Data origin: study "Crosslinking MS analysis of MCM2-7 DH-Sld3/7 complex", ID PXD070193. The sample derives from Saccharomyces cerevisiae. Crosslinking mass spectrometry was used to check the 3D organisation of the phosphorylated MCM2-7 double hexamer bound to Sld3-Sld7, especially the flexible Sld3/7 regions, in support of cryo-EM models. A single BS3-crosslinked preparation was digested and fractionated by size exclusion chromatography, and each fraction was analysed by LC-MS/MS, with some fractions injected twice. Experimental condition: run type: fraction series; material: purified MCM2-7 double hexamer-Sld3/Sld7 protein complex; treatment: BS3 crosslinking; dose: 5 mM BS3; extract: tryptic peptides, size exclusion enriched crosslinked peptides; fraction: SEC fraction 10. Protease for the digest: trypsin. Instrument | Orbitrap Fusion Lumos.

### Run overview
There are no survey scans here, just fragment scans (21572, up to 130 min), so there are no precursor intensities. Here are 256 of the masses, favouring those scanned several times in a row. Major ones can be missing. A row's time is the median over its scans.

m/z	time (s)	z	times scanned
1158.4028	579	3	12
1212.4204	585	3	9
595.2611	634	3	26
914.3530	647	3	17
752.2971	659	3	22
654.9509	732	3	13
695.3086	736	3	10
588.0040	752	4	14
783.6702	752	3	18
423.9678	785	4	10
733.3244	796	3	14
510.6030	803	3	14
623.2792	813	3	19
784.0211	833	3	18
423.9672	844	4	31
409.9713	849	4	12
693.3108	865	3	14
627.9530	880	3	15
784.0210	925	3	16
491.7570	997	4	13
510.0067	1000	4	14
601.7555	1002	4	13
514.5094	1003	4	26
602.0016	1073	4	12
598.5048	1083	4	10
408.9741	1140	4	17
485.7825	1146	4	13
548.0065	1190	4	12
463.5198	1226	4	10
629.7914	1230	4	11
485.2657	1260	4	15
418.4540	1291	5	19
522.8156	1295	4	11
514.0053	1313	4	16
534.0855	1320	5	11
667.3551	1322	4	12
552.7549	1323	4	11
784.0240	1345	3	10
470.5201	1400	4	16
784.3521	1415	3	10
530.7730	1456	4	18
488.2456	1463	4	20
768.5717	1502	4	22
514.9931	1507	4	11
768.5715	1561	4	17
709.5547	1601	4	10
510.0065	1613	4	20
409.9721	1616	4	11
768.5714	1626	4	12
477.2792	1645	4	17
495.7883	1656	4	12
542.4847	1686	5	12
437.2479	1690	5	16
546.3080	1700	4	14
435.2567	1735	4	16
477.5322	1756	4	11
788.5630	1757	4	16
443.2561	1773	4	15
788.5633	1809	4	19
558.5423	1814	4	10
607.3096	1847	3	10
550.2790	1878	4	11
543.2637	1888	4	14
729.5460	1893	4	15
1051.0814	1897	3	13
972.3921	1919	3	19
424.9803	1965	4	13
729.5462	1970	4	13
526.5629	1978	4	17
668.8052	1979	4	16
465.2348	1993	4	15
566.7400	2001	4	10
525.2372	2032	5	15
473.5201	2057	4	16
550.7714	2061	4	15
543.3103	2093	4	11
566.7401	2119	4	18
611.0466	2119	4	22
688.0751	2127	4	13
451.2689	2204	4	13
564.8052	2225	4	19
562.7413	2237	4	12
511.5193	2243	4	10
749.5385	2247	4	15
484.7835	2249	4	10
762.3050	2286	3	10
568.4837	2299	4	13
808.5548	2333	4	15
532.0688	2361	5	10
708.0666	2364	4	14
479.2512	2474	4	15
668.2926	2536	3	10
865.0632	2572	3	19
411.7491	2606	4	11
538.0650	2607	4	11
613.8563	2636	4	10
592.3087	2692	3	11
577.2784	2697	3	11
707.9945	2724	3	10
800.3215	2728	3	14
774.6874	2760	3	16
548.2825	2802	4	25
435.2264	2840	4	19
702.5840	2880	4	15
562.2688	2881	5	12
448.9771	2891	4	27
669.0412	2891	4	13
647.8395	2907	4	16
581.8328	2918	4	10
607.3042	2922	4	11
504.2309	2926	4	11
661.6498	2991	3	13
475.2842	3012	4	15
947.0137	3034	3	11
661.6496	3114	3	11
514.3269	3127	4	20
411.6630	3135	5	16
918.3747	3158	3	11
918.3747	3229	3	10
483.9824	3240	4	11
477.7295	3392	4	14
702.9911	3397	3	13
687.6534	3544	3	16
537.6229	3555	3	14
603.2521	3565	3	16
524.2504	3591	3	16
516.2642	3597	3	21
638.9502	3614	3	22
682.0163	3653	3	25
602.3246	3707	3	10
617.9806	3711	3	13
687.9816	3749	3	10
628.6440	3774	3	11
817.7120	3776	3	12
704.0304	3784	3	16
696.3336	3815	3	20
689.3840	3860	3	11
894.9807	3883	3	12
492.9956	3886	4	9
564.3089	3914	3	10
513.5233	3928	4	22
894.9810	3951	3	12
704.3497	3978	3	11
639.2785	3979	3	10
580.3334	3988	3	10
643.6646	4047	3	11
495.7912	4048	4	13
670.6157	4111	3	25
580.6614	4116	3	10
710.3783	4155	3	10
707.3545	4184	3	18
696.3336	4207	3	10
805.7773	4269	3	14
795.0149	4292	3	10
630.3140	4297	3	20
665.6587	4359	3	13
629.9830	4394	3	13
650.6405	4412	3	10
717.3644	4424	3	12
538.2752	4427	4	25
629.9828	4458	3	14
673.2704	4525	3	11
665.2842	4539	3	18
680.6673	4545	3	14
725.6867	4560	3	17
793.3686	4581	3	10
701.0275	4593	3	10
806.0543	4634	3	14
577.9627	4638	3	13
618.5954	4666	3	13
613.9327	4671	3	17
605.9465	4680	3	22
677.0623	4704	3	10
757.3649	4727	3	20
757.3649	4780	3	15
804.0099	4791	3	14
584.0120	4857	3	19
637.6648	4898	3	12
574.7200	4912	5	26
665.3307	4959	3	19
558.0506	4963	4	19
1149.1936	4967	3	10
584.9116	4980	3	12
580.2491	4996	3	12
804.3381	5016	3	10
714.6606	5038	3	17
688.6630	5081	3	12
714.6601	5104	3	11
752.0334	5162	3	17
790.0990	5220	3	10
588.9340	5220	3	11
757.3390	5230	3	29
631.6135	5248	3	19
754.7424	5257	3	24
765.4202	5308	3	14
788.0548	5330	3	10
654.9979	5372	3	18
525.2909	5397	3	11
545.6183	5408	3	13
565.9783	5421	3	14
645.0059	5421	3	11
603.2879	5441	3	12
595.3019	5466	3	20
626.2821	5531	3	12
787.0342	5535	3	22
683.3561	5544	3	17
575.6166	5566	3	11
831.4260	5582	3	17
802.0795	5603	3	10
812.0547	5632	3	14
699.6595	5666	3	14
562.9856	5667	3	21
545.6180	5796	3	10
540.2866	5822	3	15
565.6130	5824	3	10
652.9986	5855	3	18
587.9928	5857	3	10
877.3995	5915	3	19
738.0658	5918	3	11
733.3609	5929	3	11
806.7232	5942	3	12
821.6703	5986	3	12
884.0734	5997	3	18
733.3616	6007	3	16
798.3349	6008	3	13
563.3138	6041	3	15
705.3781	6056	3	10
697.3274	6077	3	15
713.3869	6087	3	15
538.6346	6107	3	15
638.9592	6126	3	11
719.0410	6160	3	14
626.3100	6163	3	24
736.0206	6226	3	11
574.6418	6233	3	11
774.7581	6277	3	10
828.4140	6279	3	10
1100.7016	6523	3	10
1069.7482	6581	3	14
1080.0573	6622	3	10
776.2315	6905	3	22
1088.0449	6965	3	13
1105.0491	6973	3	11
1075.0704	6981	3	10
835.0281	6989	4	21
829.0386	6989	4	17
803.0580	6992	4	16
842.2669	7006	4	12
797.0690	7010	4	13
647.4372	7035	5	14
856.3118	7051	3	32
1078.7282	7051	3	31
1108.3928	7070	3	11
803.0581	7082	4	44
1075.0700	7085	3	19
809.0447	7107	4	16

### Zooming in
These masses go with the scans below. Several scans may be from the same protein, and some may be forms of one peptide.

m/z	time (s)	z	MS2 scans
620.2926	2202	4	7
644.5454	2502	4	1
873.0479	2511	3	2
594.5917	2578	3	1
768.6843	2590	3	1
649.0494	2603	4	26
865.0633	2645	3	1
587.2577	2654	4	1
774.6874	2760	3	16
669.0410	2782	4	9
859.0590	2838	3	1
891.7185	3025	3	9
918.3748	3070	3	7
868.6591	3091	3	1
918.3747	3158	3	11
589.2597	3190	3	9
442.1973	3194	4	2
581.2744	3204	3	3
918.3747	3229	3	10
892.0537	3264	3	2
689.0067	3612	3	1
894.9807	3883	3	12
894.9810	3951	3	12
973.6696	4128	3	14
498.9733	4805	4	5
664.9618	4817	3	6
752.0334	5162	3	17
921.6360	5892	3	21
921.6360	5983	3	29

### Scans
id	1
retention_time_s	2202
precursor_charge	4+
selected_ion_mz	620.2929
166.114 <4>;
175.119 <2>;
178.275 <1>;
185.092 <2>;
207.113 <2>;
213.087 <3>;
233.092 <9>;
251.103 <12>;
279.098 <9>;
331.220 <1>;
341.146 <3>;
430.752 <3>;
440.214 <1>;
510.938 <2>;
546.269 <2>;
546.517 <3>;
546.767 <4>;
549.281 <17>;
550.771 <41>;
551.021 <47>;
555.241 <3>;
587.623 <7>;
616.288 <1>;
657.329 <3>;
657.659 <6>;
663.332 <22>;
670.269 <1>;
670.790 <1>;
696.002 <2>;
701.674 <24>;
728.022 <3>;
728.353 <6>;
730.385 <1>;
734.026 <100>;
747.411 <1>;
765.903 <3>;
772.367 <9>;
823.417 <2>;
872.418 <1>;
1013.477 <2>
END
Top hit: YDPDQVDDREQQELSLSERR
How sure: high, 99%
Ion assignments:
y1	175.119
y2	331.220
y2++	166.114
y6	747.411
y7++	430.752
y12++	765.903
y12+++	510.938
y13++	823.417
y13+++	549.281
y14+++	587.623
y16+++	663.332
y17+++	701.674
y18+++	734.026
y18++++	550.771
y19+++	772.367
b2	279.098
y6-NH3	730.385
y14-NH3++	872.418
a2	251.103
internal DP-CO	185.092
internal DP	213.087
internal PDQ	341.146
internal PDQV	440.214
internal PDQVD	555.241
internal PDQVDD	670.269
y18++++ isotope	551.021

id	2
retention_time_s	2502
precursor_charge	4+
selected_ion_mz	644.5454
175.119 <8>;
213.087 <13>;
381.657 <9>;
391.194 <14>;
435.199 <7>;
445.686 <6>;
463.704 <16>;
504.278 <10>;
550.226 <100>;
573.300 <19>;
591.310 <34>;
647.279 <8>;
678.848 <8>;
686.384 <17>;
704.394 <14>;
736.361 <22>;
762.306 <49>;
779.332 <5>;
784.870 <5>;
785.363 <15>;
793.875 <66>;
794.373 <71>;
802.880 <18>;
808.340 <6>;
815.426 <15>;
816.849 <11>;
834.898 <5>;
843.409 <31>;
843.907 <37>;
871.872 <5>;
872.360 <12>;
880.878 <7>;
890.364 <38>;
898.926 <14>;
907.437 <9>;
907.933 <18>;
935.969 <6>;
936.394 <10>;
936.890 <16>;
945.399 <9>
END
Top hit: DRYDPDQVDDREQQE(-h2o)LSLSER
How sure: low, 50%
Could also be: DRYDPDQVDDREQQELS(-h2o)LSER - very low, 35%
Too few site-determining ions to place the modification firmly.
Ion assignments (first sequence):
y1	175.119
y3	391.194
y4	504.278
y5	591.310
y6	704.394
y7	815.426
y11++	678.848
y12++	736.361
y13++	793.875
y14++	843.409
y15++	907.437
b3	435.199
b4	550.226
b5	647.279
b6	762.306
b6++	381.657
b7	890.364
b7++	445.686
b13++	816.849
b14++	880.878
b15++	936.394
y5-H2O	573.300
y6-H2O	686.384
y13-H2O++	784.870
y13-NH3++	785.363
y14-NH3++	834.898
y15-NH3++	898.926
b7-H2O	872.360
b13-NH3++	808.340
b14-H2O++	871.872
internal DP	213.087
y13++ isotope	794.373
y14++ isotope	843.907
y15++ isotope	907.933
b15++ isotope	936.890

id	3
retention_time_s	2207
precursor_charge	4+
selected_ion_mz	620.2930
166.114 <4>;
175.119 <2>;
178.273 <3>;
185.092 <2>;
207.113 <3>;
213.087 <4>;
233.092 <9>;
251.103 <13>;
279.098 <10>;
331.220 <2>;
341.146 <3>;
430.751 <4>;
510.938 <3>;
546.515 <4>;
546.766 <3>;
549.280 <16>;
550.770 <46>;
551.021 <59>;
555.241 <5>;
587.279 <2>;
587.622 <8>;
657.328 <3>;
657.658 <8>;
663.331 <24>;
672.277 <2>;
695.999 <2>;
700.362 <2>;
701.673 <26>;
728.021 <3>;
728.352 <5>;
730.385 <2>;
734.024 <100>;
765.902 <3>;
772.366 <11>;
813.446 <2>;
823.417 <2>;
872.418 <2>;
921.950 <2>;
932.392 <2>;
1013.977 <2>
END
Same precursor as scan 1 and at about the same time. Shared peaks include that scan's y13++, y13+++, y14+++, y16+++, y17+++, y18+++, y18++++ and y19+++.
Top hit: YDPDQVDDREQQELSLSERR
How sure: high, 99%
Ion assignments:
y1	175.119
y2	331.220
y2++	166.114
y7++	430.751
y12++	765.902
y12+++	510.938
y13++	823.417
y13+++	549.280
y14+++	587.622
y16+++	663.331
y17+++	701.673
y18+++	734.024
y18++++	550.770
y19+++	772.366
b2	279.098
y6-NH3	730.385
y14-NH3++	872.418
y15-NH3++	921.950
b11-H2O++	672.277
a2	251.103
internal DP-CO	185.092
internal DP	213.087
internal PDQ	341.146
internal PDQVD	555.241
y18++++ isotope	551.021

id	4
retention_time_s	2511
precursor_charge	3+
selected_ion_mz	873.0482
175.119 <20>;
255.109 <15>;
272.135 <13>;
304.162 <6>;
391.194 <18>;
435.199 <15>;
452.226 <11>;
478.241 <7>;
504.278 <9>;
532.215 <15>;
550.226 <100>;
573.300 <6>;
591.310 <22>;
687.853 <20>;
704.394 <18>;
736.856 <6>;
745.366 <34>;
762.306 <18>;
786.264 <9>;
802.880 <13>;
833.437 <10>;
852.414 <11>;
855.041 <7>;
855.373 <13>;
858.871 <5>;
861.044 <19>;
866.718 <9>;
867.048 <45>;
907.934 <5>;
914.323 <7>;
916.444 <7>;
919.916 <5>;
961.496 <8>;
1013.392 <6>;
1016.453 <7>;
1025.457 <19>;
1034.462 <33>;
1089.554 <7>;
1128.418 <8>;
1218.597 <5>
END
Top hit: DRYDPDQVDDREQQELSLSER and an aluminium ion in place of three protons (+23.958 Da), position not fixed by the fragments
How sure: fairly high, 90%
Ion assignments:
y1	175.119
y2	304.162
y3	391.194
y4	504.278
y5	591.310
y6	704.394
y7	833.437
y8	961.496
y9	1089.554
y10	1218.597
y11++	687.853
y12++	745.366
y13++	802.880
y14++	852.414
y15++	916.444
y17++	1034.462
b2	272.135
b3	435.199
b4	550.226
b6	786.264
b7	914.323
b8	1013.392
b9	1128.418
y5-H2O	573.300
y12-NH3++	736.856
y15-NH3++	907.934
y17-H2O++	1025.457
b2-NH3	255.109
b4-H2O	532.215
p-H2O+++	867.048

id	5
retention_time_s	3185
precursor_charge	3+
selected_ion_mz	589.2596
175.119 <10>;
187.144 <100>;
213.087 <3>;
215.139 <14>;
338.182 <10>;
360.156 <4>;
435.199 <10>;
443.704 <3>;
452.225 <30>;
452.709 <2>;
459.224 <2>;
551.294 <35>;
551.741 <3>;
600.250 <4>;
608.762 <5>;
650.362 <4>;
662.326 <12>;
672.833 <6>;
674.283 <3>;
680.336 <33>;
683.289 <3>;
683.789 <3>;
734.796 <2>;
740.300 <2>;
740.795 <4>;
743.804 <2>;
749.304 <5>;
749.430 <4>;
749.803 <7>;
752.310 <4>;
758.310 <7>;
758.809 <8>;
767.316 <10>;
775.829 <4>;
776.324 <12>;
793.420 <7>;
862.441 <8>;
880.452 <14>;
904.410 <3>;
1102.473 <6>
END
Top hit: no peptide assigned

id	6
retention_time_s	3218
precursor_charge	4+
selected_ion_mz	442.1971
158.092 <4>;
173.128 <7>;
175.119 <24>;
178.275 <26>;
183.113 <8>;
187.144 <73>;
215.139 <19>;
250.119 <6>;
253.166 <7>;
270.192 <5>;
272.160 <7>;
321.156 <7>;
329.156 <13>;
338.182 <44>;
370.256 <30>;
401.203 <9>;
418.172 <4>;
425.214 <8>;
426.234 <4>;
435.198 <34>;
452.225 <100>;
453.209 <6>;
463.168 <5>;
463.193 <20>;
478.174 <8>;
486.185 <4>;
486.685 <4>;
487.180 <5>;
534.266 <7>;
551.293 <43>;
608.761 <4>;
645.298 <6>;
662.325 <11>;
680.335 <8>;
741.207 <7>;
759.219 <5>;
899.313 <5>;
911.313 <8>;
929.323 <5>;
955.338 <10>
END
Top hit: TLGEMNSESLEVNYR, carrying an aluminium ion in place of three protons (+23.958 Da) at an undetermined site
How sure: fairly high, 90%
Ion assignments:
y1	175.119
y2	338.182
y3	452.225
y4	551.293
y5	680.335
b2	215.139
b3	272.160
b4	401.203
y1-NH3	158.092
y2-NH3	321.156
y3-NH3	435.198
y4-NH3	534.266
y5-H2O	662.325
y10-H2O++	608.761
b9-H2O	955.338
a2	187.144

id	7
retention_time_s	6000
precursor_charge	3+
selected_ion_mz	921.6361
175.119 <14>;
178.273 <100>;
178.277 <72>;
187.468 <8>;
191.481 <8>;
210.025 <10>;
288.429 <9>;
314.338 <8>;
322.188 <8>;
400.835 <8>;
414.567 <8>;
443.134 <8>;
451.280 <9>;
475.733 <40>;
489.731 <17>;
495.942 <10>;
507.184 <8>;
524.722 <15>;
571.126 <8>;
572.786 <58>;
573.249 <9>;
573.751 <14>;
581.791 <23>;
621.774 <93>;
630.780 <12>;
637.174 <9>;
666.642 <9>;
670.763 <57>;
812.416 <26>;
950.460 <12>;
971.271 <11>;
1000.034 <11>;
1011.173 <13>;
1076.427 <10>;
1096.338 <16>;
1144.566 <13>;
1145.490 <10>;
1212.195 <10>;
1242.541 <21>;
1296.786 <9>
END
Top hit: EEDDS(ph)DS(ph)ENELPPS(ph)S(ph)PQQHFR
How sure: medium, 75%
Ion assignments:
y1	175.119
y2	322.188
y6	812.416
y10++	670.763
y8-H3PO4++	524.722
y9-H3PO4	1145.490
y9-H3PO4++	573.249
y10-H3PO4	1242.541
y10-H3PO4++	621.774

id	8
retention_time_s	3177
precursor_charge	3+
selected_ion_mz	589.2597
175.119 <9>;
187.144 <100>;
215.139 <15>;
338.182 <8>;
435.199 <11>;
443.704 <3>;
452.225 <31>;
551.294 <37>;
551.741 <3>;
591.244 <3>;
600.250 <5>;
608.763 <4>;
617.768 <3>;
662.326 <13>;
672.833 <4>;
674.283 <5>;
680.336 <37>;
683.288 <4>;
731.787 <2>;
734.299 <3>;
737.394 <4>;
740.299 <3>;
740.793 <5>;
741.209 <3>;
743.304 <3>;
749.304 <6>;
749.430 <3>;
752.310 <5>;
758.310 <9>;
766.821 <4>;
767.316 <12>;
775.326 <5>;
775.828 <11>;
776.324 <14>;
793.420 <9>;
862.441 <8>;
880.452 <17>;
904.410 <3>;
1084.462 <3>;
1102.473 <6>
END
Same neutral mass as scan 6, at another charge. The peaks in common include scan 6's b2, y1, y2, y3, y4 and y5.
Top hit: TLGEMNSESLEVNYR with an aluminium ion in place of three protons (+23.958 Da); the site is not settled
How sure: fairly high, 90%
Ion assignments:
y1	175.119
y2	338.182
y3	452.225
y4	551.294
y5	680.336
y6	793.420
y7	880.452
y10++	617.768
y11++	683.288
y13++	776.324
b2	215.139
y3-NH3	435.199
y5-H2O	662.326
y7-H2O	862.441
y9-H2O	1102.473
y9-H2O++	551.741
y10-H2O++	608.763
y11-H2O++	674.283
y13-H2O++	767.316
a2	187.144

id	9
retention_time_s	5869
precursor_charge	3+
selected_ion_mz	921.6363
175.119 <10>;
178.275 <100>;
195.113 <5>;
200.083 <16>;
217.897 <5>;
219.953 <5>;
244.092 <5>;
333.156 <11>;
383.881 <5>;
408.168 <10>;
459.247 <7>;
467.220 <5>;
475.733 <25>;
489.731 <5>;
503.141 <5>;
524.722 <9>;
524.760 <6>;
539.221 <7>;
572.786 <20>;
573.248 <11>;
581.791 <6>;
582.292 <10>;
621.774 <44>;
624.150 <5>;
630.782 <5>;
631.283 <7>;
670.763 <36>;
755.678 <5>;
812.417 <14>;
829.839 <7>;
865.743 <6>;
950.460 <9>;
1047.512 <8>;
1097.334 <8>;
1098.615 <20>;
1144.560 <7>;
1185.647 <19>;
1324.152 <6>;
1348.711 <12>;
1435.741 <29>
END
Top hit: EEDDS(ph)DS(ph)ENELPPS(ph)S(ph)PQQHFR
How sure: medium, 75%
Ion assignments:
y1	175.119
y3	459.247
y6	812.417
y10++	670.763
y8-H3PO4++	524.722
y9-H3PO4++	573.248
y10-H3PO4++	621.774

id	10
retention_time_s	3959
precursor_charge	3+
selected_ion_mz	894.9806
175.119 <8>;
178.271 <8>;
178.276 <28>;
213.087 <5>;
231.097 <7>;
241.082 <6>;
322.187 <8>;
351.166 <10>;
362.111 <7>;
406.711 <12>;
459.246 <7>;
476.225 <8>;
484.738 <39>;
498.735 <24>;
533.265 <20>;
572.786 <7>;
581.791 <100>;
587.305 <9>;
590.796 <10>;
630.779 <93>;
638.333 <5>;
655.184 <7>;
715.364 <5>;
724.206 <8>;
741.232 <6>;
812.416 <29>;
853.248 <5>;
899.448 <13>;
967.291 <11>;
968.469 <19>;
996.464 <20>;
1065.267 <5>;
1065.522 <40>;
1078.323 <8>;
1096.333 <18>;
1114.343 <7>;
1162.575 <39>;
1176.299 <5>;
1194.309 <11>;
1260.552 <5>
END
Top hit: EEDDS(ph)DS(ph)ENELPPS(ph)SPQQHFR
How sure: fairly high, 85%
Could also be: EEDDS(ph)DS(ph)ENELPPSS(ph)PQQHFR - very low, 5%
Too few site-determining ions to place the modification firmly.
Ion assignments (first sequence):
y1	175.119
y2	322.187
y3	459.246
y4	587.305
y5	715.364
y6	812.416
y6++	406.711
y7	899.448
y10	1260.552
y10++	630.779
y8-H3PO4	968.469
y8-H3PO4++	484.738
y9-H3PO4	1065.522
y9-H3PO4++	533.265
y10-H3PO4	1162.575
y10-H3PO4++	581.791
y11-H3PO4++	638.333
b2-H2O	241.082
a2	231.097
internal PPS(ph)	362.111

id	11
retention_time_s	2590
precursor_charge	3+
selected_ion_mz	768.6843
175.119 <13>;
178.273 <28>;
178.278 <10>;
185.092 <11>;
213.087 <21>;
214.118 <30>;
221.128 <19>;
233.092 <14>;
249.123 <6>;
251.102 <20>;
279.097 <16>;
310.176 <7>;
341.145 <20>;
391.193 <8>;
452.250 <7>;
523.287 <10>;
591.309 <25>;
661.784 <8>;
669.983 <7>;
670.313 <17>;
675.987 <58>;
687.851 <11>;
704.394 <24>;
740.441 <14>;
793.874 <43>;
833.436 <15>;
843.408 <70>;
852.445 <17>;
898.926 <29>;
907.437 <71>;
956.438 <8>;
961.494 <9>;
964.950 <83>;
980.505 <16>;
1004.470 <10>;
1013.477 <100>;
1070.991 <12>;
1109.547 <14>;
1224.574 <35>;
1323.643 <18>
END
Top hit: YDPDQVD(-h2o)DREQQELSLSER
How sure: low, 45%
Could also be: YDPDQVDD(-h2o)REQQELSLSER - low, 45%
Too few site-determining ions to place the modification firmly.
Ion assignments (first sequence):
y1	175.119
y3	391.193
y5	591.309
y6	704.394
y7	833.436
y8	961.494
y11++	687.851
y13++	793.874
y14++	843.408
y15++	907.437
y16++	964.950
y17++	1013.477
y17+++	675.987
y18++	1070.991
b2	279.097
y15-NH3++	898.926
y16-NH3++	956.438
y17-H2O++	1004.470
a2	251.102
internal DP-CO	185.092
internal DP	213.087
internal PDQ	341.145

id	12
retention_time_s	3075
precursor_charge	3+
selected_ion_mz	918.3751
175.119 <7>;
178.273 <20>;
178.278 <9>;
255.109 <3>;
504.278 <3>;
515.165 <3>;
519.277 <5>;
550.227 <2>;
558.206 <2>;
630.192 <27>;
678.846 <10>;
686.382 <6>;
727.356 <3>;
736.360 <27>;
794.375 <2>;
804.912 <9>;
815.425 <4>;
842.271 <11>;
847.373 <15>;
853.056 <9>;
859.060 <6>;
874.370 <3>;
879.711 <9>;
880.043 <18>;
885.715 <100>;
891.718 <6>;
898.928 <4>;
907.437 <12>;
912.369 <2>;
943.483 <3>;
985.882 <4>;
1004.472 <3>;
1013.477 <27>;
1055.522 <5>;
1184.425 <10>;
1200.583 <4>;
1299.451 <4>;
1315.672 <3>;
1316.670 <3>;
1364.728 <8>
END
Top hit: DRY(ph)DPDQVDDREQQELS(ph)LSER
How sure: fairly high, 90%
Could also be: DRY(ph)DPDQVDDREQQELSLS(ph)ER - very low, 5%
Too few site-determining ions to place the modification firmly.
Ion assignments (first sequence):
y1	175.119
y4	504.278
b3	515.165
b4	630.192
b6	842.271
b9	1184.425
b10	1299.451
y6-H3PO4	686.382
y7-H3PO4	815.425
y8-H3PO4	943.483
y10-H3PO4	1200.583
y11-H3PO4++	678.846
y12-H3PO4++	736.360
y15-H3PO4++	907.437
y17-H3PO4++	1013.477
b2-NH3	255.109
p-H3PO4+++	885.715
p-H2O+++	912.369

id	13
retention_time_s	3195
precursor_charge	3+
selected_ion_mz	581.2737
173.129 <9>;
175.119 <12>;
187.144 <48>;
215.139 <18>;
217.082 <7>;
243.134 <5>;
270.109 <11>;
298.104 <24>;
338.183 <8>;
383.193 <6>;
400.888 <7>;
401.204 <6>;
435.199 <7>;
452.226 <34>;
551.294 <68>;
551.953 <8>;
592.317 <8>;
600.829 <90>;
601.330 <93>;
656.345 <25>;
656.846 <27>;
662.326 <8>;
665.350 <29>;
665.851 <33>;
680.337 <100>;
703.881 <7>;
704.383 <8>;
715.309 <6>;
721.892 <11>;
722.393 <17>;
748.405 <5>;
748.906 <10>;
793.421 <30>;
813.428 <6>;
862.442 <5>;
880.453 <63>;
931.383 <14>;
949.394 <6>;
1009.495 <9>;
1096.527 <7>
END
Compared with scan 8, the neutral mass is about 23.96 Da lighter. Recurring here: scan 8's b2, y1, y2, y3, y4, y5, y6 and y7.
Top hit: TLGEMNSESLEVNYR
How sure: high, 99%
Ion assignments:
y1	175.119
y2	338.183
y3	452.226
y4	551.294
y5	680.337
y6	793.421
y7	880.453
y8	1009.495
y9	1096.527
b2	215.139
b4	401.204
b9	949.394
y3-NH3	435.199
y5-H2O	662.326
y7-H2O	862.442
b4-H2O	383.193
b7-H2O	715.309
b9-H2O	931.383
a2	187.144
internal SE	217.082
internal LE	243.134

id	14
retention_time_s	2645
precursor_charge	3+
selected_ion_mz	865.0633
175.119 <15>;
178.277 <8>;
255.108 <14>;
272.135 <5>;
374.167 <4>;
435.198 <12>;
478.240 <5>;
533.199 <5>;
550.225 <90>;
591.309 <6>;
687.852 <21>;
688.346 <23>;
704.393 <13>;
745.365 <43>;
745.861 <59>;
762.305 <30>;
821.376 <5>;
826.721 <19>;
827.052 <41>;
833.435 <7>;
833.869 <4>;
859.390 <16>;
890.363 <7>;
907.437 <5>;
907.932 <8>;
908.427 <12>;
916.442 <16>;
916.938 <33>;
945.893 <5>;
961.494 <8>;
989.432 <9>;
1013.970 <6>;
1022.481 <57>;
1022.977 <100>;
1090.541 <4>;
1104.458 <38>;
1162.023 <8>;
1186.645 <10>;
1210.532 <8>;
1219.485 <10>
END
Against scan 4, the neutral mass is about 23.95 Da lighter. Recurring here: scan 4's y1, y5, y6, y7, y8, y11++, y12++ and y15++. Shifted by that mass, divided by the ion's charge: that scan's b6 to 762.305, b7 to 890.363, b8 to 989.432, b9 to 1104.458, y17++ to 1022.481.
Top hit: DRYDPDQVDDREQQELSLSER
How sure: high, 99%
Ion assignments:
y1	175.119
y5	591.309
y6	704.393
y7	833.435
y8	961.494
y11++	687.852
y12++	745.365
y15++	916.442
y17++	1022.481
y20+++	826.721
b2	272.135
b3	435.198
b4	550.225
b6	762.305
b7	890.363
b8	989.432
b9	1104.458
b10	1219.485
y3-NH3	374.167
y15-H2O++	907.437
y15-NH3++	907.932
y17-NH3++	1013.970
b2-NH3	255.108
b4-NH3	533.199
p-NH3+++	859.390
y12++ isotope	745.861
y20+++ isotope	827.052
y15-NH3++ isotope	908.427
y15++ isotope	916.938
y17++ isotope	1022.977

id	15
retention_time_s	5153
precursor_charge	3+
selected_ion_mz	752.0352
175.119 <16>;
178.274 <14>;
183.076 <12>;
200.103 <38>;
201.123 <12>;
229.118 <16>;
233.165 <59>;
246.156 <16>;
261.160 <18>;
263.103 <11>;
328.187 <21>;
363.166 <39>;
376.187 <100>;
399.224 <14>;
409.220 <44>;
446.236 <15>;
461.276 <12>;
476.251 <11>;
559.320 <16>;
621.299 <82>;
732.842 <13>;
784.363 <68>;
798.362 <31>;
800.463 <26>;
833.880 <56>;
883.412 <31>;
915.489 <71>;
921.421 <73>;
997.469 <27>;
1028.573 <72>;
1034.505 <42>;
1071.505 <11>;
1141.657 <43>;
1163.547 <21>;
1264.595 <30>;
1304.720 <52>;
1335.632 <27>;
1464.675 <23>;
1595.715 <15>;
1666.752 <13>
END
Top hit: IFDLVAMEATELHYPDYAR
How sure: high, 99%
Ion assignments:
y1	175.119
y2	246.156
y3	409.220
y5	621.299
y6	784.363
y7	921.421
y8	1034.505
y9	1163.547
y10	1264.595
y11	1335.632
y12	1464.675
y12++	732.842
y13	1595.715
y13++	798.362
y14	1666.752
y14++	833.880
y15++	883.412
y17++	997.469
b2	261.160
b3	376.187
a2	233.165
internal DL-CO	201.123
internal DL	229.118
internal FD	263.103
internal DLV	328.187
internal DLVA	399.224

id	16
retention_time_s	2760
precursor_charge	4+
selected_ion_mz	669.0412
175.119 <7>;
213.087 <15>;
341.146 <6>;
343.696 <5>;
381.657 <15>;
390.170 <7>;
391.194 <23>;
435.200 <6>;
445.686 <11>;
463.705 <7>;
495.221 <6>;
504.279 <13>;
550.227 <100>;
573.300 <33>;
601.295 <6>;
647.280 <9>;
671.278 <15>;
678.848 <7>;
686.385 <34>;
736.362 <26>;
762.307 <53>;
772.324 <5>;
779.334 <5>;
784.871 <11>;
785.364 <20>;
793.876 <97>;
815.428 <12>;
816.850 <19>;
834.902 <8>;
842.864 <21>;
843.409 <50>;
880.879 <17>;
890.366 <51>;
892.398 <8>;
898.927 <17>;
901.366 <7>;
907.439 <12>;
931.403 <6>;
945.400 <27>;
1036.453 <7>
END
Relative to scan 12, this peptide measures about 79.97 Da lighter. The peaks in common include scan 12's y1 and y4. Moved by the same mass: that scan's b3 to 435.200, b4 to 550.227, b6 to 762.307.
Top hit: DRYDPDQVDDREQQELS(ph)LSER
How sure: high, 99%
Ion assignments:
y1	175.119
y3	391.194
y4	504.279
y5	671.278
y13++	842.864
y14++	892.398
b3	435.200
b4	550.227
b5	647.280
b6	762.307
b6++	381.657
b7	890.366
b7++	445.686
b8++	495.221
b13++	816.850
b14++	880.879
b15++	945.400
y5-H3PO4	573.300
y6-H3PO4	686.385
y6-H3PO4++	343.696
y7-H3PO4	815.428
y11-H3PO4++	678.848
y12-H3PO4++	736.362
y13-H3PO4++	793.876
y14-H3PO4++	843.409
y15-H3PO4++	907.439
b17-H3PO4++	1036.453
internal DP	213.087
internal PDQ	341.146

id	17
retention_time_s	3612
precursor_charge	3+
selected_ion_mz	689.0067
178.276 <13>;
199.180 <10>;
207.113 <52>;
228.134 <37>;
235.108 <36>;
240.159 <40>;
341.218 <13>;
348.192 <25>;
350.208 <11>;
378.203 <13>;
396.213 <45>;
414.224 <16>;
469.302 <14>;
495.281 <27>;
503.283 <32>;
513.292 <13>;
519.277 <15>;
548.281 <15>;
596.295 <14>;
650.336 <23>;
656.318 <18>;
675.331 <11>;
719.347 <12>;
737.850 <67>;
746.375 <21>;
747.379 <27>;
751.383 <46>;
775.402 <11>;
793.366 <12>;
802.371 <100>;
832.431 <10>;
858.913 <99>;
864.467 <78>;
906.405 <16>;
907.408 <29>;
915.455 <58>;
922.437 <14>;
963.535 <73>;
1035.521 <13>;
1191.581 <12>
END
Top hit: SFLLEYTDETGRSVYGAR isolated at M+1
How sure: fairly high, 90%
Ion assignments:
y10++	548.281
y12++	656.318
y13++	737.850
y14++	802.371
y15++	858.913
y16++	915.455
b2	235.108
b3	348.192
y7-NH3++	396.213
y14-H2O++	793.366
a2	207.113
internal FLLE	503.283
internal LLEY	519.277

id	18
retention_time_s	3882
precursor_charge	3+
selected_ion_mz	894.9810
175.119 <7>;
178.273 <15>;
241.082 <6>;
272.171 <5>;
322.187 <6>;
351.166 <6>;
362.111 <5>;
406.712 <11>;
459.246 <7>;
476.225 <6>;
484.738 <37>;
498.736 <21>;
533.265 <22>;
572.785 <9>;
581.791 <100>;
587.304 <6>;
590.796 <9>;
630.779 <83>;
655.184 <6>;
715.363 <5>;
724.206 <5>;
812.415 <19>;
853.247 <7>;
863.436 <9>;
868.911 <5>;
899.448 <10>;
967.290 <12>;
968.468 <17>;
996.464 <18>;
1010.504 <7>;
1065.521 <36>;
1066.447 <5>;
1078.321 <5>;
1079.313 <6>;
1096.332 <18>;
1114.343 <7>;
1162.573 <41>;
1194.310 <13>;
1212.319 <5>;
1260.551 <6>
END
Same precursor as scan 10. Recurring here: that scan's y3, y4, y5, y6, y6++, y7, y10 and y10++.
Top hit: EEDDS(ph)DS(ph)ENELPPS(ph)SPQQHFR
How sure: medium, 75%
Could also be: EEDDS(ph)DS(ph)ENELPPSS(ph)PQQHFR - very low, 15%
Too few site-determining ions to place the modification firmly.
Ion assignments (first sequence):
y1	175.119
y2	322.187
y3	459.246
y4	587.304
y5	715.363
y6	812.415
y6++	406.712
y7	899.448
y8	1066.447
y10	1260.551
y10++	630.779
y8-H3PO4	968.468
y8-H3PO4++	484.738
y9-H3PO4	1065.521
y9-H3PO4++	533.265
y10-H3PO4	1162.573
y10-H3PO4++	581.791
b2-H2O	241.082
b10-H3PO4	1212.319
internal PPS(ph)	362.111

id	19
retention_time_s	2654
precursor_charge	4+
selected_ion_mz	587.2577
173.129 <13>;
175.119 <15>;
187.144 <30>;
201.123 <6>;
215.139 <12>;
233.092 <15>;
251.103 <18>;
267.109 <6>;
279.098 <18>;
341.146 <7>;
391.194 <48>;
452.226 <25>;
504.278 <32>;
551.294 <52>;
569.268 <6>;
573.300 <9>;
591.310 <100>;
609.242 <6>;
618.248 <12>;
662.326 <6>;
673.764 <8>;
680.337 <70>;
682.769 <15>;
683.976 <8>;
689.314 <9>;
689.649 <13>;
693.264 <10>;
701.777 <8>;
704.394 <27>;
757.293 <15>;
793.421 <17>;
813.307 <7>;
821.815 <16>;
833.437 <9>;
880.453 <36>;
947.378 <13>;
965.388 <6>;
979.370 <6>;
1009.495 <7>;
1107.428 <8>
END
Top hit: YDPDQVDDREQQELSLSER with an aluminium ion in place of three protons (+23.958 Da) (unlocalised)
How sure: low, 40%
Ion assignments:
y1	175.119
y3	391.194
y4	504.278
y5	591.310
y6	704.394
y7	833.437
b2	279.098
b11++	693.264
b12++	757.293
b13++	821.815
y5-H2O	573.300
b13-NH3++	813.307
a2	251.103
internal LS-CO	173.129
internal LS	201.123

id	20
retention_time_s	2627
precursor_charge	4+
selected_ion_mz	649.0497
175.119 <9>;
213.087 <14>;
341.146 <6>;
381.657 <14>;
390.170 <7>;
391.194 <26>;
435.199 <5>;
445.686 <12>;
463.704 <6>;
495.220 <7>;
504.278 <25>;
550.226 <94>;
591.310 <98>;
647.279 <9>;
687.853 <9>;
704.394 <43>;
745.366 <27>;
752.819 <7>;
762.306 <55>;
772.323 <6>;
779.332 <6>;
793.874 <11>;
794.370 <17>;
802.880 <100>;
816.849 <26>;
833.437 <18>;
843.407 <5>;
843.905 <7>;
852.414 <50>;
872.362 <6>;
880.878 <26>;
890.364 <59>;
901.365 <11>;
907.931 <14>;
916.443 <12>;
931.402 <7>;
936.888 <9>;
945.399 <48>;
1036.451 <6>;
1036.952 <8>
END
The same neutral mass as scan 14, at another charge and at about the same time. The peaks in common include scan 14's b7, y1, y5, y6, y7, y11++, y12++ and y15++.
Top hit: DRYDPDQVDDREQQELSLSER
How sure: high, 99%
Ion assignments:
y1	175.119
y3	391.194
y4	504.278
y5	591.310
y6	704.394
y7	833.437
y11++	687.853
y12++	745.366
y13++	802.880
y14++	852.414
y15++	916.443
b3	435.199
b4	550.226
b5	647.279
b6	762.306
b6++	381.657
b7	890.364
b7++	445.686
b8++	495.220
b12++	752.819
b13++	816.849
b14++	880.878
b15++	945.399
y13-H2O++	793.874
y13-NH3++	794.370
y14-H2O++	843.407
y14-NH3++	843.905
y15-NH3++	907.931
b7-H2O	872.362
b15-NH3++	936.888
b17-H2O++	1036.451
b17-NH3++	1036.952
internal DP	213.087
internal PDQ	341.146

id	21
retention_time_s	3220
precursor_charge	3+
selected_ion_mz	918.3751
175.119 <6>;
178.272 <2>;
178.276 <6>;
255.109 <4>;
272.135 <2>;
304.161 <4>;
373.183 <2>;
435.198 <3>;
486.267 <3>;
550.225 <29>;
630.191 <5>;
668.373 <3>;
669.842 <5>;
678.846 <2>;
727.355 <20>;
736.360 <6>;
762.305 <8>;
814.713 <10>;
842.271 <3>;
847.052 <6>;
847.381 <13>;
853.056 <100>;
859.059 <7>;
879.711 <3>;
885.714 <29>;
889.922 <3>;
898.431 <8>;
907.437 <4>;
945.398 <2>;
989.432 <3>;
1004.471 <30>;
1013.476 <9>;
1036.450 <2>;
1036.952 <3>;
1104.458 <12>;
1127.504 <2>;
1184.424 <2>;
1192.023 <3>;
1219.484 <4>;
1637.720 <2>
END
Compared with scan 16, the neutral mass is about 79.97 Da heavier. Recurring here: scan 16's b3, b4, b6, b15++ and y1.
Top hit: DRYDPDQVDDREQQELS(ph)LS(ph)ER
How sure: fairly high, 95%
Ion assignments:
y1	175.119
y2	304.161
b2	272.135
b3	435.198
b4	550.225
b6	762.305
b8	989.432
b9	1104.458
b10	1219.484
b15++	945.398
y3-H3PO4	373.183
y4-H3PO4	486.267
b2-NH3	255.109
b17-H3PO4++	1036.450
p-H3PO4+++	885.714
b17-H3PO4++ isotope	1036.952

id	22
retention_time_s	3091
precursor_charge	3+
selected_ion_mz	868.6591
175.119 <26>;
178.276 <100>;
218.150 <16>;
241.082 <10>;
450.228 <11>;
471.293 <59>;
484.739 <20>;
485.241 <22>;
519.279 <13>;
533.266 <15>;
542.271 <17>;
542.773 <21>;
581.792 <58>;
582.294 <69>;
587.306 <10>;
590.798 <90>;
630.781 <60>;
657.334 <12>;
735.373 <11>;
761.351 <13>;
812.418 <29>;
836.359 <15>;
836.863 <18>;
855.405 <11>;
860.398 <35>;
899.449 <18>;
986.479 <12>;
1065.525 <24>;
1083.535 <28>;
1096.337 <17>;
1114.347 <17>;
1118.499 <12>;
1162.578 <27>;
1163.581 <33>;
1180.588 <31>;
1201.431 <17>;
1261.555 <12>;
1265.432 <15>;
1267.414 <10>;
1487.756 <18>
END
Top hit: EEDDS(ph)DS(ph)ENELPPSSPQQHFR isolated at M+1
How sure: medium, 65%
Could also be: EEDDS(ph)DSENELPPS(ph)SPQQHFR isolated at M+1 - very low, 15%; EEDDSDS(ph)ENELPPS(ph)SPQQHFR isolated at M+1 - very low, 10%
Too few site-determining ions to place the modification firmly.
Ion assignments (first sequence):
y1	175.119
y4	587.306
y6	812.418
y7	899.449
y7++	450.228
y8	986.479
y9	1083.535
y9++	542.271
y10	1180.588
y10++	590.798
y8-H2O++	484.739
y9-H2O	1065.525
y9-H2O++	533.266
y10-H2O	1162.578
y10-H2O++	581.792
b2-H2O	241.082
y8-H2O++ isotope	485.241
y9++ isotope	542.773
y10-H2O++ isotope	582.294
y10-H2O isotope	1163.581

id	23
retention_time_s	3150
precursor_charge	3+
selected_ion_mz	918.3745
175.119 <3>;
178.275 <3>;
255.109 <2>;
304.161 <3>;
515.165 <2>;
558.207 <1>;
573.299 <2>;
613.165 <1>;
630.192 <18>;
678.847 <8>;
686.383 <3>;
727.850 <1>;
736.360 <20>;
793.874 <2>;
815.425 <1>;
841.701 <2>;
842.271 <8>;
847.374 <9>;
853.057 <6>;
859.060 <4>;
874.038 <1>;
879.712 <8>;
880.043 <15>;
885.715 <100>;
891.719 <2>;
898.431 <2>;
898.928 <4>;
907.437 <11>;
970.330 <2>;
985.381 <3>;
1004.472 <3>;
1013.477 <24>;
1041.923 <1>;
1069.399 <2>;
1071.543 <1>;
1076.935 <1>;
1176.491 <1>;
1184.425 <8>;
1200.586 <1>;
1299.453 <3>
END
Same precursor as scan 12. A modification may sit on another residue here, which would move the fragments between the two sites. Recurring here: that scan's b3, b4, b6, b9, b10 and y1.
Top hit: DRY(ph)DPDQVDDREQQELSLS(ph)ER
How sure: medium, 65%
Could also be: DRY(ph)DPDQVDDREQQELS(ph)LSER - very low, 35%
Too few site-determining ions to place the modification firmly.
Ion assignments (first sequence):
y1	175.119
y2	304.161
b3	515.165
b4	630.192
b6	842.271
b7	970.330
b8	1069.399
b9	1184.425
b10	1299.453
b15++	985.381
b16++	1041.923
y5-H3PO4	573.299
y6-H3PO4	686.383
y7-H3PO4	815.425
y9-H3PO4	1071.543
y10-H3PO4	1200.586
y11-H3PO4++	678.847
y12-H3PO4++	736.360
y13-H3PO4++	793.874
y15-H3PO4++	907.437
y17-H3PO4++	1013.477
b2-NH3	255.109
b4-NH3	613.165
b17-NH3++	1076.935
b19-H3PO4++	1176.491
p-H3PO4+++	885.715

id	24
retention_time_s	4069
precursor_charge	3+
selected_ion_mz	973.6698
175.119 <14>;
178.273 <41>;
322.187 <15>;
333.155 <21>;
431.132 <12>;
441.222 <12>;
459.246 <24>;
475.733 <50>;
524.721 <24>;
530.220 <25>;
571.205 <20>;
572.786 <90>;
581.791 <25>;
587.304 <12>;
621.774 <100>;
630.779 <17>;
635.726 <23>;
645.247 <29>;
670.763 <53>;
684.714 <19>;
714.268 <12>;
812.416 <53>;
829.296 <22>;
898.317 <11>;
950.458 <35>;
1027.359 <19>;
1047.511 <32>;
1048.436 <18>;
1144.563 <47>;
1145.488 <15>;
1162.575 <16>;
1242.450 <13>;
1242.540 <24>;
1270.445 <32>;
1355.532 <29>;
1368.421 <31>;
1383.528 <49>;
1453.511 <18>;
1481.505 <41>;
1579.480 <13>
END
Against scan 10, the neutral mass is about 236.07 Da heavier. The peaks in common include that scan's y1, y2, y3, y4 and y6.
Top hit: REEDDS(ph)DS(ph)ENELPPS(ph)S(ph)PQQHFR
How sure: high, 98%
Ion assignments:
y1	175.119
y2	322.187
y3	459.246
y4	587.304
y6	812.416
y10++	670.763
b4	530.220
b5	645.247
b12	1579.480
y7-H3PO4++	441.222
y8-H3PO4	1048.436
y8-H3PO4++	524.721
y9-H3PO4	1145.488
y10-H3PO4	1242.540
y10-H3PO4++	621.774
b6-H3PO4	714.268
b7-H3PO4	829.296
b11-H3PO4	1368.421
b11-H3PO4++	684.714
b12-H3PO4	1481.505

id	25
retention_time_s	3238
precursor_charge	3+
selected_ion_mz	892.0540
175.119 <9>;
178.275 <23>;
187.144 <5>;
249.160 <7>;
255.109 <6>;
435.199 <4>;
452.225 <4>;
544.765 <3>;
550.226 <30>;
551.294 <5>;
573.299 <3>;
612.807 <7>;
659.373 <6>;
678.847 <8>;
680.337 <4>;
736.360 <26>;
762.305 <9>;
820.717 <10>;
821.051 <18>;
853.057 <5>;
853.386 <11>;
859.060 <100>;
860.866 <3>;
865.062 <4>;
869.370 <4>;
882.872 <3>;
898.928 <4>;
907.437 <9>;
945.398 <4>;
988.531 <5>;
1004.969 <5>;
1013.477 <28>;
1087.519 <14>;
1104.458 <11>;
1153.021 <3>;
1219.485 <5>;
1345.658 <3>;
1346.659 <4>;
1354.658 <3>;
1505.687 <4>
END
Top hit: DRYDPDQVDDREQQELSLS(ph)ER isolated at M+1
How sure: low, 50%
Could also be: DRYDPDQVDDREQQELS(ph)LSER isolated at M+1 - very low, 35%
Too few site-determining ions to place the modification firmly.
Ion assignments (first sequence):
y1	175.119
b3	435.199
b4	550.226
b6	762.305
b9	1104.458
b10	1219.485
b15++	945.398
y5-H3PO4	573.299
y11-H3PO4++	678.847
y12-H3PO4++	736.360
y15-H3PO4++	907.437
y17-H3PO4++	1013.477
b2-NH3	255.109
p-H3PO4+++	859.060

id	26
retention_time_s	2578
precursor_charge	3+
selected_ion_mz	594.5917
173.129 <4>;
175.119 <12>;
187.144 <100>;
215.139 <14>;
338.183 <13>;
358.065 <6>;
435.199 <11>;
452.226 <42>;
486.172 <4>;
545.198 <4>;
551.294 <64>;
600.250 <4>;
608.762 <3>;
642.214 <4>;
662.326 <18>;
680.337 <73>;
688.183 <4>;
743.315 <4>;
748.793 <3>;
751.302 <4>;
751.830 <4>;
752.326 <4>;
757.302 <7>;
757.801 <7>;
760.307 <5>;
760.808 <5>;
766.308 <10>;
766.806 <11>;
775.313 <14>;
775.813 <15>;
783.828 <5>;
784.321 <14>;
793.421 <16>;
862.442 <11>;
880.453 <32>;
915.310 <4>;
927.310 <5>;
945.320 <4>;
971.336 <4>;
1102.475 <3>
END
Against scan 6, this peptide measures about 15.99 Da heavier. Recurring here: scan 6's b2, y1, y2, y3, y4 and y5.
Top hit: TLGEM(ox)NSESLEVNYR with an aluminium ion in place of three protons (+23.958 Da); the site is not settled
How sure: fairly high, 90%
Ion assignments:
y1	175.119
y2	338.183
y3	452.226
y4	551.294
y5	680.337
y6	793.421
y7	880.453
y13++	784.321
b2	215.139
y3-NH3	435.199
y5-H2O	662.326
y7-H2O	862.442
y9-H2O	1102.475
y10-H2O++	608.762
y13-H2O++	775.313
b9-H2O	971.336
a2	187.144
y13-H2O++ isotope	775.813

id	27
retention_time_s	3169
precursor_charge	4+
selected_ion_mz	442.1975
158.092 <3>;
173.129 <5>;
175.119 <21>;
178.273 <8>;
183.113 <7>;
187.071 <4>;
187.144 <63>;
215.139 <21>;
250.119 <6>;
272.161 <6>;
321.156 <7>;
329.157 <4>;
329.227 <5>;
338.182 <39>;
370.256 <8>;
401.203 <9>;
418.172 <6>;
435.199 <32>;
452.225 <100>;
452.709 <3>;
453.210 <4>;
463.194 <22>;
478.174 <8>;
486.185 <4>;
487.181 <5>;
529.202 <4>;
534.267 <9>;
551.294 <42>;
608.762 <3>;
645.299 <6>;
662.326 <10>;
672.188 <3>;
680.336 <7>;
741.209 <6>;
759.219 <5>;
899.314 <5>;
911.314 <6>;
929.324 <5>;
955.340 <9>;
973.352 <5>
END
The same precursor as scan 6. Recurring here: scan 6's b2, b3, b4, y1, y2, y3, y4 and y5.
Top hit: TLGEMNSESLEVNYR with an aluminium ion in place of three protons (+23.958 Da); the site is not settled
How sure: fairly high, 90%
Ion assignments:
y1	175.119
y2	338.182
y3	452.225
y4	551.294
y5	680.336
b2	215.139
b3	272.161
b4	401.203
b9	973.352
y1-NH3	158.092
y2-NH3	321.156
y3-NH3	435.199
y4-NH3	534.267
y5-H2O	662.326
y10-H2O++	608.762
b9-H2O	955.340
a2	187.144
internal GE	187.071

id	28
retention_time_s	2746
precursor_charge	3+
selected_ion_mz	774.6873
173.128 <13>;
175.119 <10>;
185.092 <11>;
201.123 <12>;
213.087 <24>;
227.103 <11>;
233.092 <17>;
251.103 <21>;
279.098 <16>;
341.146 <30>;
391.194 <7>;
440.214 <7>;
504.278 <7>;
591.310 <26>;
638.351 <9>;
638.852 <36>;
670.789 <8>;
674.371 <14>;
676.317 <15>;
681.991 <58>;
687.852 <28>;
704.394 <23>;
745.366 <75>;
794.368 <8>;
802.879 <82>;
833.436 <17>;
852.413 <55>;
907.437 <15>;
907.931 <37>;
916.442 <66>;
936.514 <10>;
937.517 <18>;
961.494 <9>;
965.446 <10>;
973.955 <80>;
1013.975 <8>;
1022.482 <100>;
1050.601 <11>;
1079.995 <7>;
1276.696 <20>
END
Relative to scan 1, this peptide measures about 156.10 Da lighter. The peaks in common include scan 1's b2 and y1. Shifted by that mass, divided by the ion's charge: scan 1's y6 to 591.310 (y5 here), y12++ to 687.852 (y11++ here), y13++ to 745.366 (y12++ here), y18+++ to 681.991 (y17+++ here).
Top hit: YDPDQVDDREQQELSLSER
How sure: high, 99%
Ion assignments:
y1	175.119
y3	391.194
y4	504.278
y5	591.310
y6	704.394
y7	833.436
y8	961.494
y11++	687.852
y12++	745.366
y13++	802.879
y14++	852.413
y15++	916.442
y16++	973.955
y17++	1022.482
y17+++	681.991
y18++	1079.995
b2	279.098
y13-NH3++	794.368
y15-H2O++	907.437
y15-NH3++	907.931
y16-NH3++	965.446
y17-NH3++	1013.975
a2	251.103
internal LS-CO	173.128
internal DP-CO	185.092
internal LS	201.123
internal DP	213.087
internal PDQ	341.146
internal PDQV	440.214

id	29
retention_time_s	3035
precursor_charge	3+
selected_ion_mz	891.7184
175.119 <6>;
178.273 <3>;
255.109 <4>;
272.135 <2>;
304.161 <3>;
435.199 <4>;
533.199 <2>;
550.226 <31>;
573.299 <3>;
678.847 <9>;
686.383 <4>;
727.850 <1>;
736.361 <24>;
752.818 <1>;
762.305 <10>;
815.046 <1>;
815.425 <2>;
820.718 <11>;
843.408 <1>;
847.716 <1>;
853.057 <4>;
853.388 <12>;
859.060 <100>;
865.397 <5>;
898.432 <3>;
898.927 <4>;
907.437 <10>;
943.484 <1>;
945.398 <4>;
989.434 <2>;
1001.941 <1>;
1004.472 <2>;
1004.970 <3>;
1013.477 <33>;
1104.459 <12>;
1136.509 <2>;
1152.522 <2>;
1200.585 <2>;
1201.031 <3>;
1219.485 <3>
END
The same neutral mass as scan 16, in a different charge state, but 5 min later. A modification may sit on another residue here, which would move the fragments between the two sites. The peaks in common include that scan's b3, b4, b6, b15++ and y1.
Top hit: DRYDPDQVDDREQQELSLS(ph)ER
How sure: medium, 65%
Could also be: DRYDPDQVDDREQQELS(ph)LSER - very low, 35%
Too few site-determining ions to place the modification firmly.
Ion assignments (first sequence):
y1	175.119
y2	304.161
b2	272.135
b3	435.199
b4	550.226
b6	762.305
b8	989.434
b9	1104.459
b10	1219.485
b12++	752.818
b15++	945.398
b16++	1001.941
y5-H3PO4	573.299
y6-H3PO4	686.383
y7-H3PO4	815.425
y8-H3PO4	943.484
y10-H3PO4	1200.585
y11-H3PO4++	678.847
y12-H3PO4++	736.361
y14-H3PO4++	843.408
y15-H3PO4++	907.437
y17-H3PO4++	1013.477
y19-H3PO4++	1152.522
b2-NH3	255.109
b4-NH3	533.199
b19-H3PO4++	1136.509
b20-H3PO4++	1201.031
p-H3PO4+++	859.060

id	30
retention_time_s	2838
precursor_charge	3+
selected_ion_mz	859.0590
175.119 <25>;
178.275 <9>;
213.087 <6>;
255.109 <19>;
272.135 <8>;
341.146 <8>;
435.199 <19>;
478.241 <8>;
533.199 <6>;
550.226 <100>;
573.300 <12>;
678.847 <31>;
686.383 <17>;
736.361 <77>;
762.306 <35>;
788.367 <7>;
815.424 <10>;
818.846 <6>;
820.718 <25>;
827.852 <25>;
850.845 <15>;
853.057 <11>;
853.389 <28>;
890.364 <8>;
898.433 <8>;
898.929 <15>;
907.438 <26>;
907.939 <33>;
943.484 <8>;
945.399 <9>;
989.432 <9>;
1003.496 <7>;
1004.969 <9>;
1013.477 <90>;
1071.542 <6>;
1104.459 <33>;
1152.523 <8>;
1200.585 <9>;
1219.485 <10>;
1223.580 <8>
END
Top hit: DRYDPDQVDDREQQELSLS(-h2o)ER
How sure: very low, 35%
Could also be: DRYDPDQVDDREQQELS(-h2o)LSER - very low, 35%; DRYDPDQVDDREQQELSLSE(-h2o)R - very low, 15%
Too few site-determining ions to place the modification firmly.
Ion assignments (first sequence):
y1	175.119
y5	573.300
y6	686.383
y7	815.424
y8	943.484
y9	1071.542
y10	1200.585
y11++	678.847
y12++	736.361
y15++	907.438
y17++	1013.477
y19++	1152.523
y20+++	820.718
b2	272.135
b3	435.199
b4	550.226
b6	762.306
b7	890.364
b8	989.432
b9	1104.459
b10	1219.485
b15++	945.399
y15-H2O++	898.433
y15-NH3++	898.929
y17-NH3++	1004.969
b2-NH3	255.109
b4-NH3	533.199
p-H2O+++	853.057
p-NH3+++	853.389
internal DP	213.087
internal PDQ	341.146
y15++ isotope	907.939

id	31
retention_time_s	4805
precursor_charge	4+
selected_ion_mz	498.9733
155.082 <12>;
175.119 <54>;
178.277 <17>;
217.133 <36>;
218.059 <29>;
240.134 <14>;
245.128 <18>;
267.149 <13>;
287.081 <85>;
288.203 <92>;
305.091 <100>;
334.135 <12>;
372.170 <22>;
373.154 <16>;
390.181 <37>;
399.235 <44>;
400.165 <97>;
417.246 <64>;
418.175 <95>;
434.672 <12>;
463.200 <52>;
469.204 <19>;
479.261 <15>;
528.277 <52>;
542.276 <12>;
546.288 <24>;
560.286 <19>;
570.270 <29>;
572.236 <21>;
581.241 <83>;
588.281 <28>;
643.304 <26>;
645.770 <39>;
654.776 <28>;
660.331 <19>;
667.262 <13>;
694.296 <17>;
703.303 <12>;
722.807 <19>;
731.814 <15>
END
Top hit: C(cam)GSILGPFFQDSNEEIR + an aluminium ion in place of three protons (+23.958 Da) (site open)
How sure: fairly high, 90%
Ion assignments:
y1	175.119
y2	288.203
y3	417.246
y4	546.288
y5	660.331
y9++	581.241
y10++	654.776
y11++	703.303
y12++	731.814
b2	218.059
b3	305.091
b4	418.175
b6	588.281
y3-H2O	399.235
y4-H2O	528.277
y5-NH3	643.304
y7-H2O++	434.672
y9-H2O++	572.236
y10-H2O++	645.770
y11-H2O++	694.296
y12-H2O++	722.807
b3-H2O	287.081
b4-H2O	400.165
b6-H2O	570.270
a4	390.181
a6	560.286
internal GP	155.082
internal PF-CO	217.133
internal PF	245.128

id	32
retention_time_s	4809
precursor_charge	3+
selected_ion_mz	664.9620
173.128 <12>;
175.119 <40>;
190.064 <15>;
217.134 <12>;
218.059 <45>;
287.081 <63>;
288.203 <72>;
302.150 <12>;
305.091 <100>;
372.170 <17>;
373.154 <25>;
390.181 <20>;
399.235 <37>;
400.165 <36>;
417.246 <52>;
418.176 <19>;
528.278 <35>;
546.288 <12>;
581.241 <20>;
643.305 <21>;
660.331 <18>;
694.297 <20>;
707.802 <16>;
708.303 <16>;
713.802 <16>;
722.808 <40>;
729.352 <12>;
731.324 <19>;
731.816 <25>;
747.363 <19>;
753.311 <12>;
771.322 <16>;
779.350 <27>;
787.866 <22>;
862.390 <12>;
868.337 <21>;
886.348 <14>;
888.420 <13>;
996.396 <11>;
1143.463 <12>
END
Same neutral mass as scan 31, in a different charge state and at about the same time. The peaks in common include scan 31's b4, y1, y2, y3, y4, y5, y9++ and y12++.
Top hit: C(cam)GSILGPFFQDSNEEIR and an aluminium ion in place of three protons (+23.958 Da), position not fixed by the fragments
How sure: fairly high, 90%
Ion assignments:
y1	175.119
y2	288.203
y3	417.246
y4	546.288
y5	660.331
y6	747.363
y7	886.348
y9++	581.241
y12++	731.816
y15++	888.420
b2	218.059
b3	305.091
b4	418.176
y3-H2O	399.235
y4-H2O	528.278
y5-NH3	643.305
y6-H2O	729.352
y7-H2O	868.337
y8-H2O	996.396
y9-H2O	1143.463
y11-H2O++	694.297
y12-H2O++	722.808
y13-H2O++	779.350
b3-H2O	287.081
b4-H2O	400.165
a2	190.064
a4	390.181
internal GPF	302.150

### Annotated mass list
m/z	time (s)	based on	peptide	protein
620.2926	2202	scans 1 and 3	YDPDQVDDREQQELSLSERR	MCM2
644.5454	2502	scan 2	DRYDPDQVDDREQQE(-h2o)LSLSER (site uncertain)	MCM2
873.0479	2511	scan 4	DRYDPDQVDDREQQELSLSER plus an aluminium ion in place of three protons (+23.958 Da), site not determined	MCM2
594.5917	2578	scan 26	TLGEM(ox)NSESLEVNYR and an aluminium ion in place of three protons (+23.958 Da), position not fixed by the fragments	MCM2
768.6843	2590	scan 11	YDPDQVD(-h2o)DREQQELSLSER (site uncertain)	MCM2
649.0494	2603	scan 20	DRYDPDQVDDREQQELSLSER	MCM2
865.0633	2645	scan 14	DRYDPDQVDDREQQELSLSER	MCM2
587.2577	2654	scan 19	YDPDQVDDREQQELSLSER with an aluminium ion in place of three protons (+23.958 Da); the site is not settled (only a guess)	MCM2, if the peptide is right
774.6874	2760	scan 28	YDPDQVDDREQQELSLSER	MCM2
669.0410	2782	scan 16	DRYDPDQVDDREQQELS(ph)LSER	MCM2
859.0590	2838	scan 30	DRYDPDQVDDREQQELSLS(-h2o)ER (site uncertain)	MCM2
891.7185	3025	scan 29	DRYDPDQVDDREQQELSLS(ph)ER (site uncertain)	MCM2
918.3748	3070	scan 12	DRY(ph)DPDQVDDREQQELS(ph)LSER (site uncertain)	MCM2
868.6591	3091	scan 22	EEDDS(ph)DS(ph)ENELPPSSPQQHFR isolated at M+1 (site uncertain)	MCM2
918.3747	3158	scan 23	DRY(ph)DPDQVDDREQQELSLS(ph)ER (site uncertain)	MCM2
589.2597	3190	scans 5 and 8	TLGEMNSESLEVNYR plus an aluminium ion in place of three protons (+23.958 Da), site not determined	MCM2
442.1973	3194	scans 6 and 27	TLGEMNSESLEVNYR plus an aluminium ion in place of three protons (+23.958 Da), site not determined	MCM2
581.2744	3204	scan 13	TLGEMNSESLEVNYR	MCM2
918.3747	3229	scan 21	DRYDPDQVDDREQQELS(ph)LS(ph)ER	MCM2
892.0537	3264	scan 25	DRYDPDQVDDREQQELSLS(ph)ER isolated at M+1 (site uncertain)	MCM2
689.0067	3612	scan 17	SFLLEYTDETGRSVYGAR isolated at M+1	MCM2
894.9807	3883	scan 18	EEDDS(ph)DS(ph)ENELPPS(ph)SPQQHFR (site uncertain)	MCM2
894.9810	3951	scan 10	EEDDS(ph)DS(ph)ENELPPS(ph)SPQQHFR (site uncertain)	MCM2
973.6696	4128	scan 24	REEDDS(ph)DS(ph)ENELPPS(ph)S(ph)PQQHFR	MCM2
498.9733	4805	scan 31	C(cam)GSILGPFFQDSNEEIR with an aluminium ion in place of three protons (+23.958 Da) (unlocalised)	MCM2
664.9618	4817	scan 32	C(cam)GSILGPFFQDSNEEIR and an aluminium ion in place of three protons (+23.958 Da), position not fixed by the fragments	MCM2
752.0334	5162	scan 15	IFDLVAMEATELHYPDYAR	MCM2
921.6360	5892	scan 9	EEDDS(ph)DS(ph)ENELPPS(ph)S(ph)PQQHFR (uncertain)	MCM2, if the peptide is right
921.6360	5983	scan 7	EEDDS(ph)DS(ph)ENELPPS(ph)S(ph)PQQHFR (uncertain)	MCM2, if the peptide is right

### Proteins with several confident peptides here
- Scans 1, 2, 3, 4, 6, 8, 10, 11, 12, 13, 14, 15, 16, 17, 18, 20, 21, 22, 23, 24, 25, 26, 27, 28, 29, 30, 31 and 32: 9 peptides of DNA replication licensing factor MCM2 (MCM2, P29469). These scans cover residues 9-30, 89-110, 213-230, 233-247, 270-288 and 344-360 of its 868 residues. Scans 7, 9 and 19 may belong here too.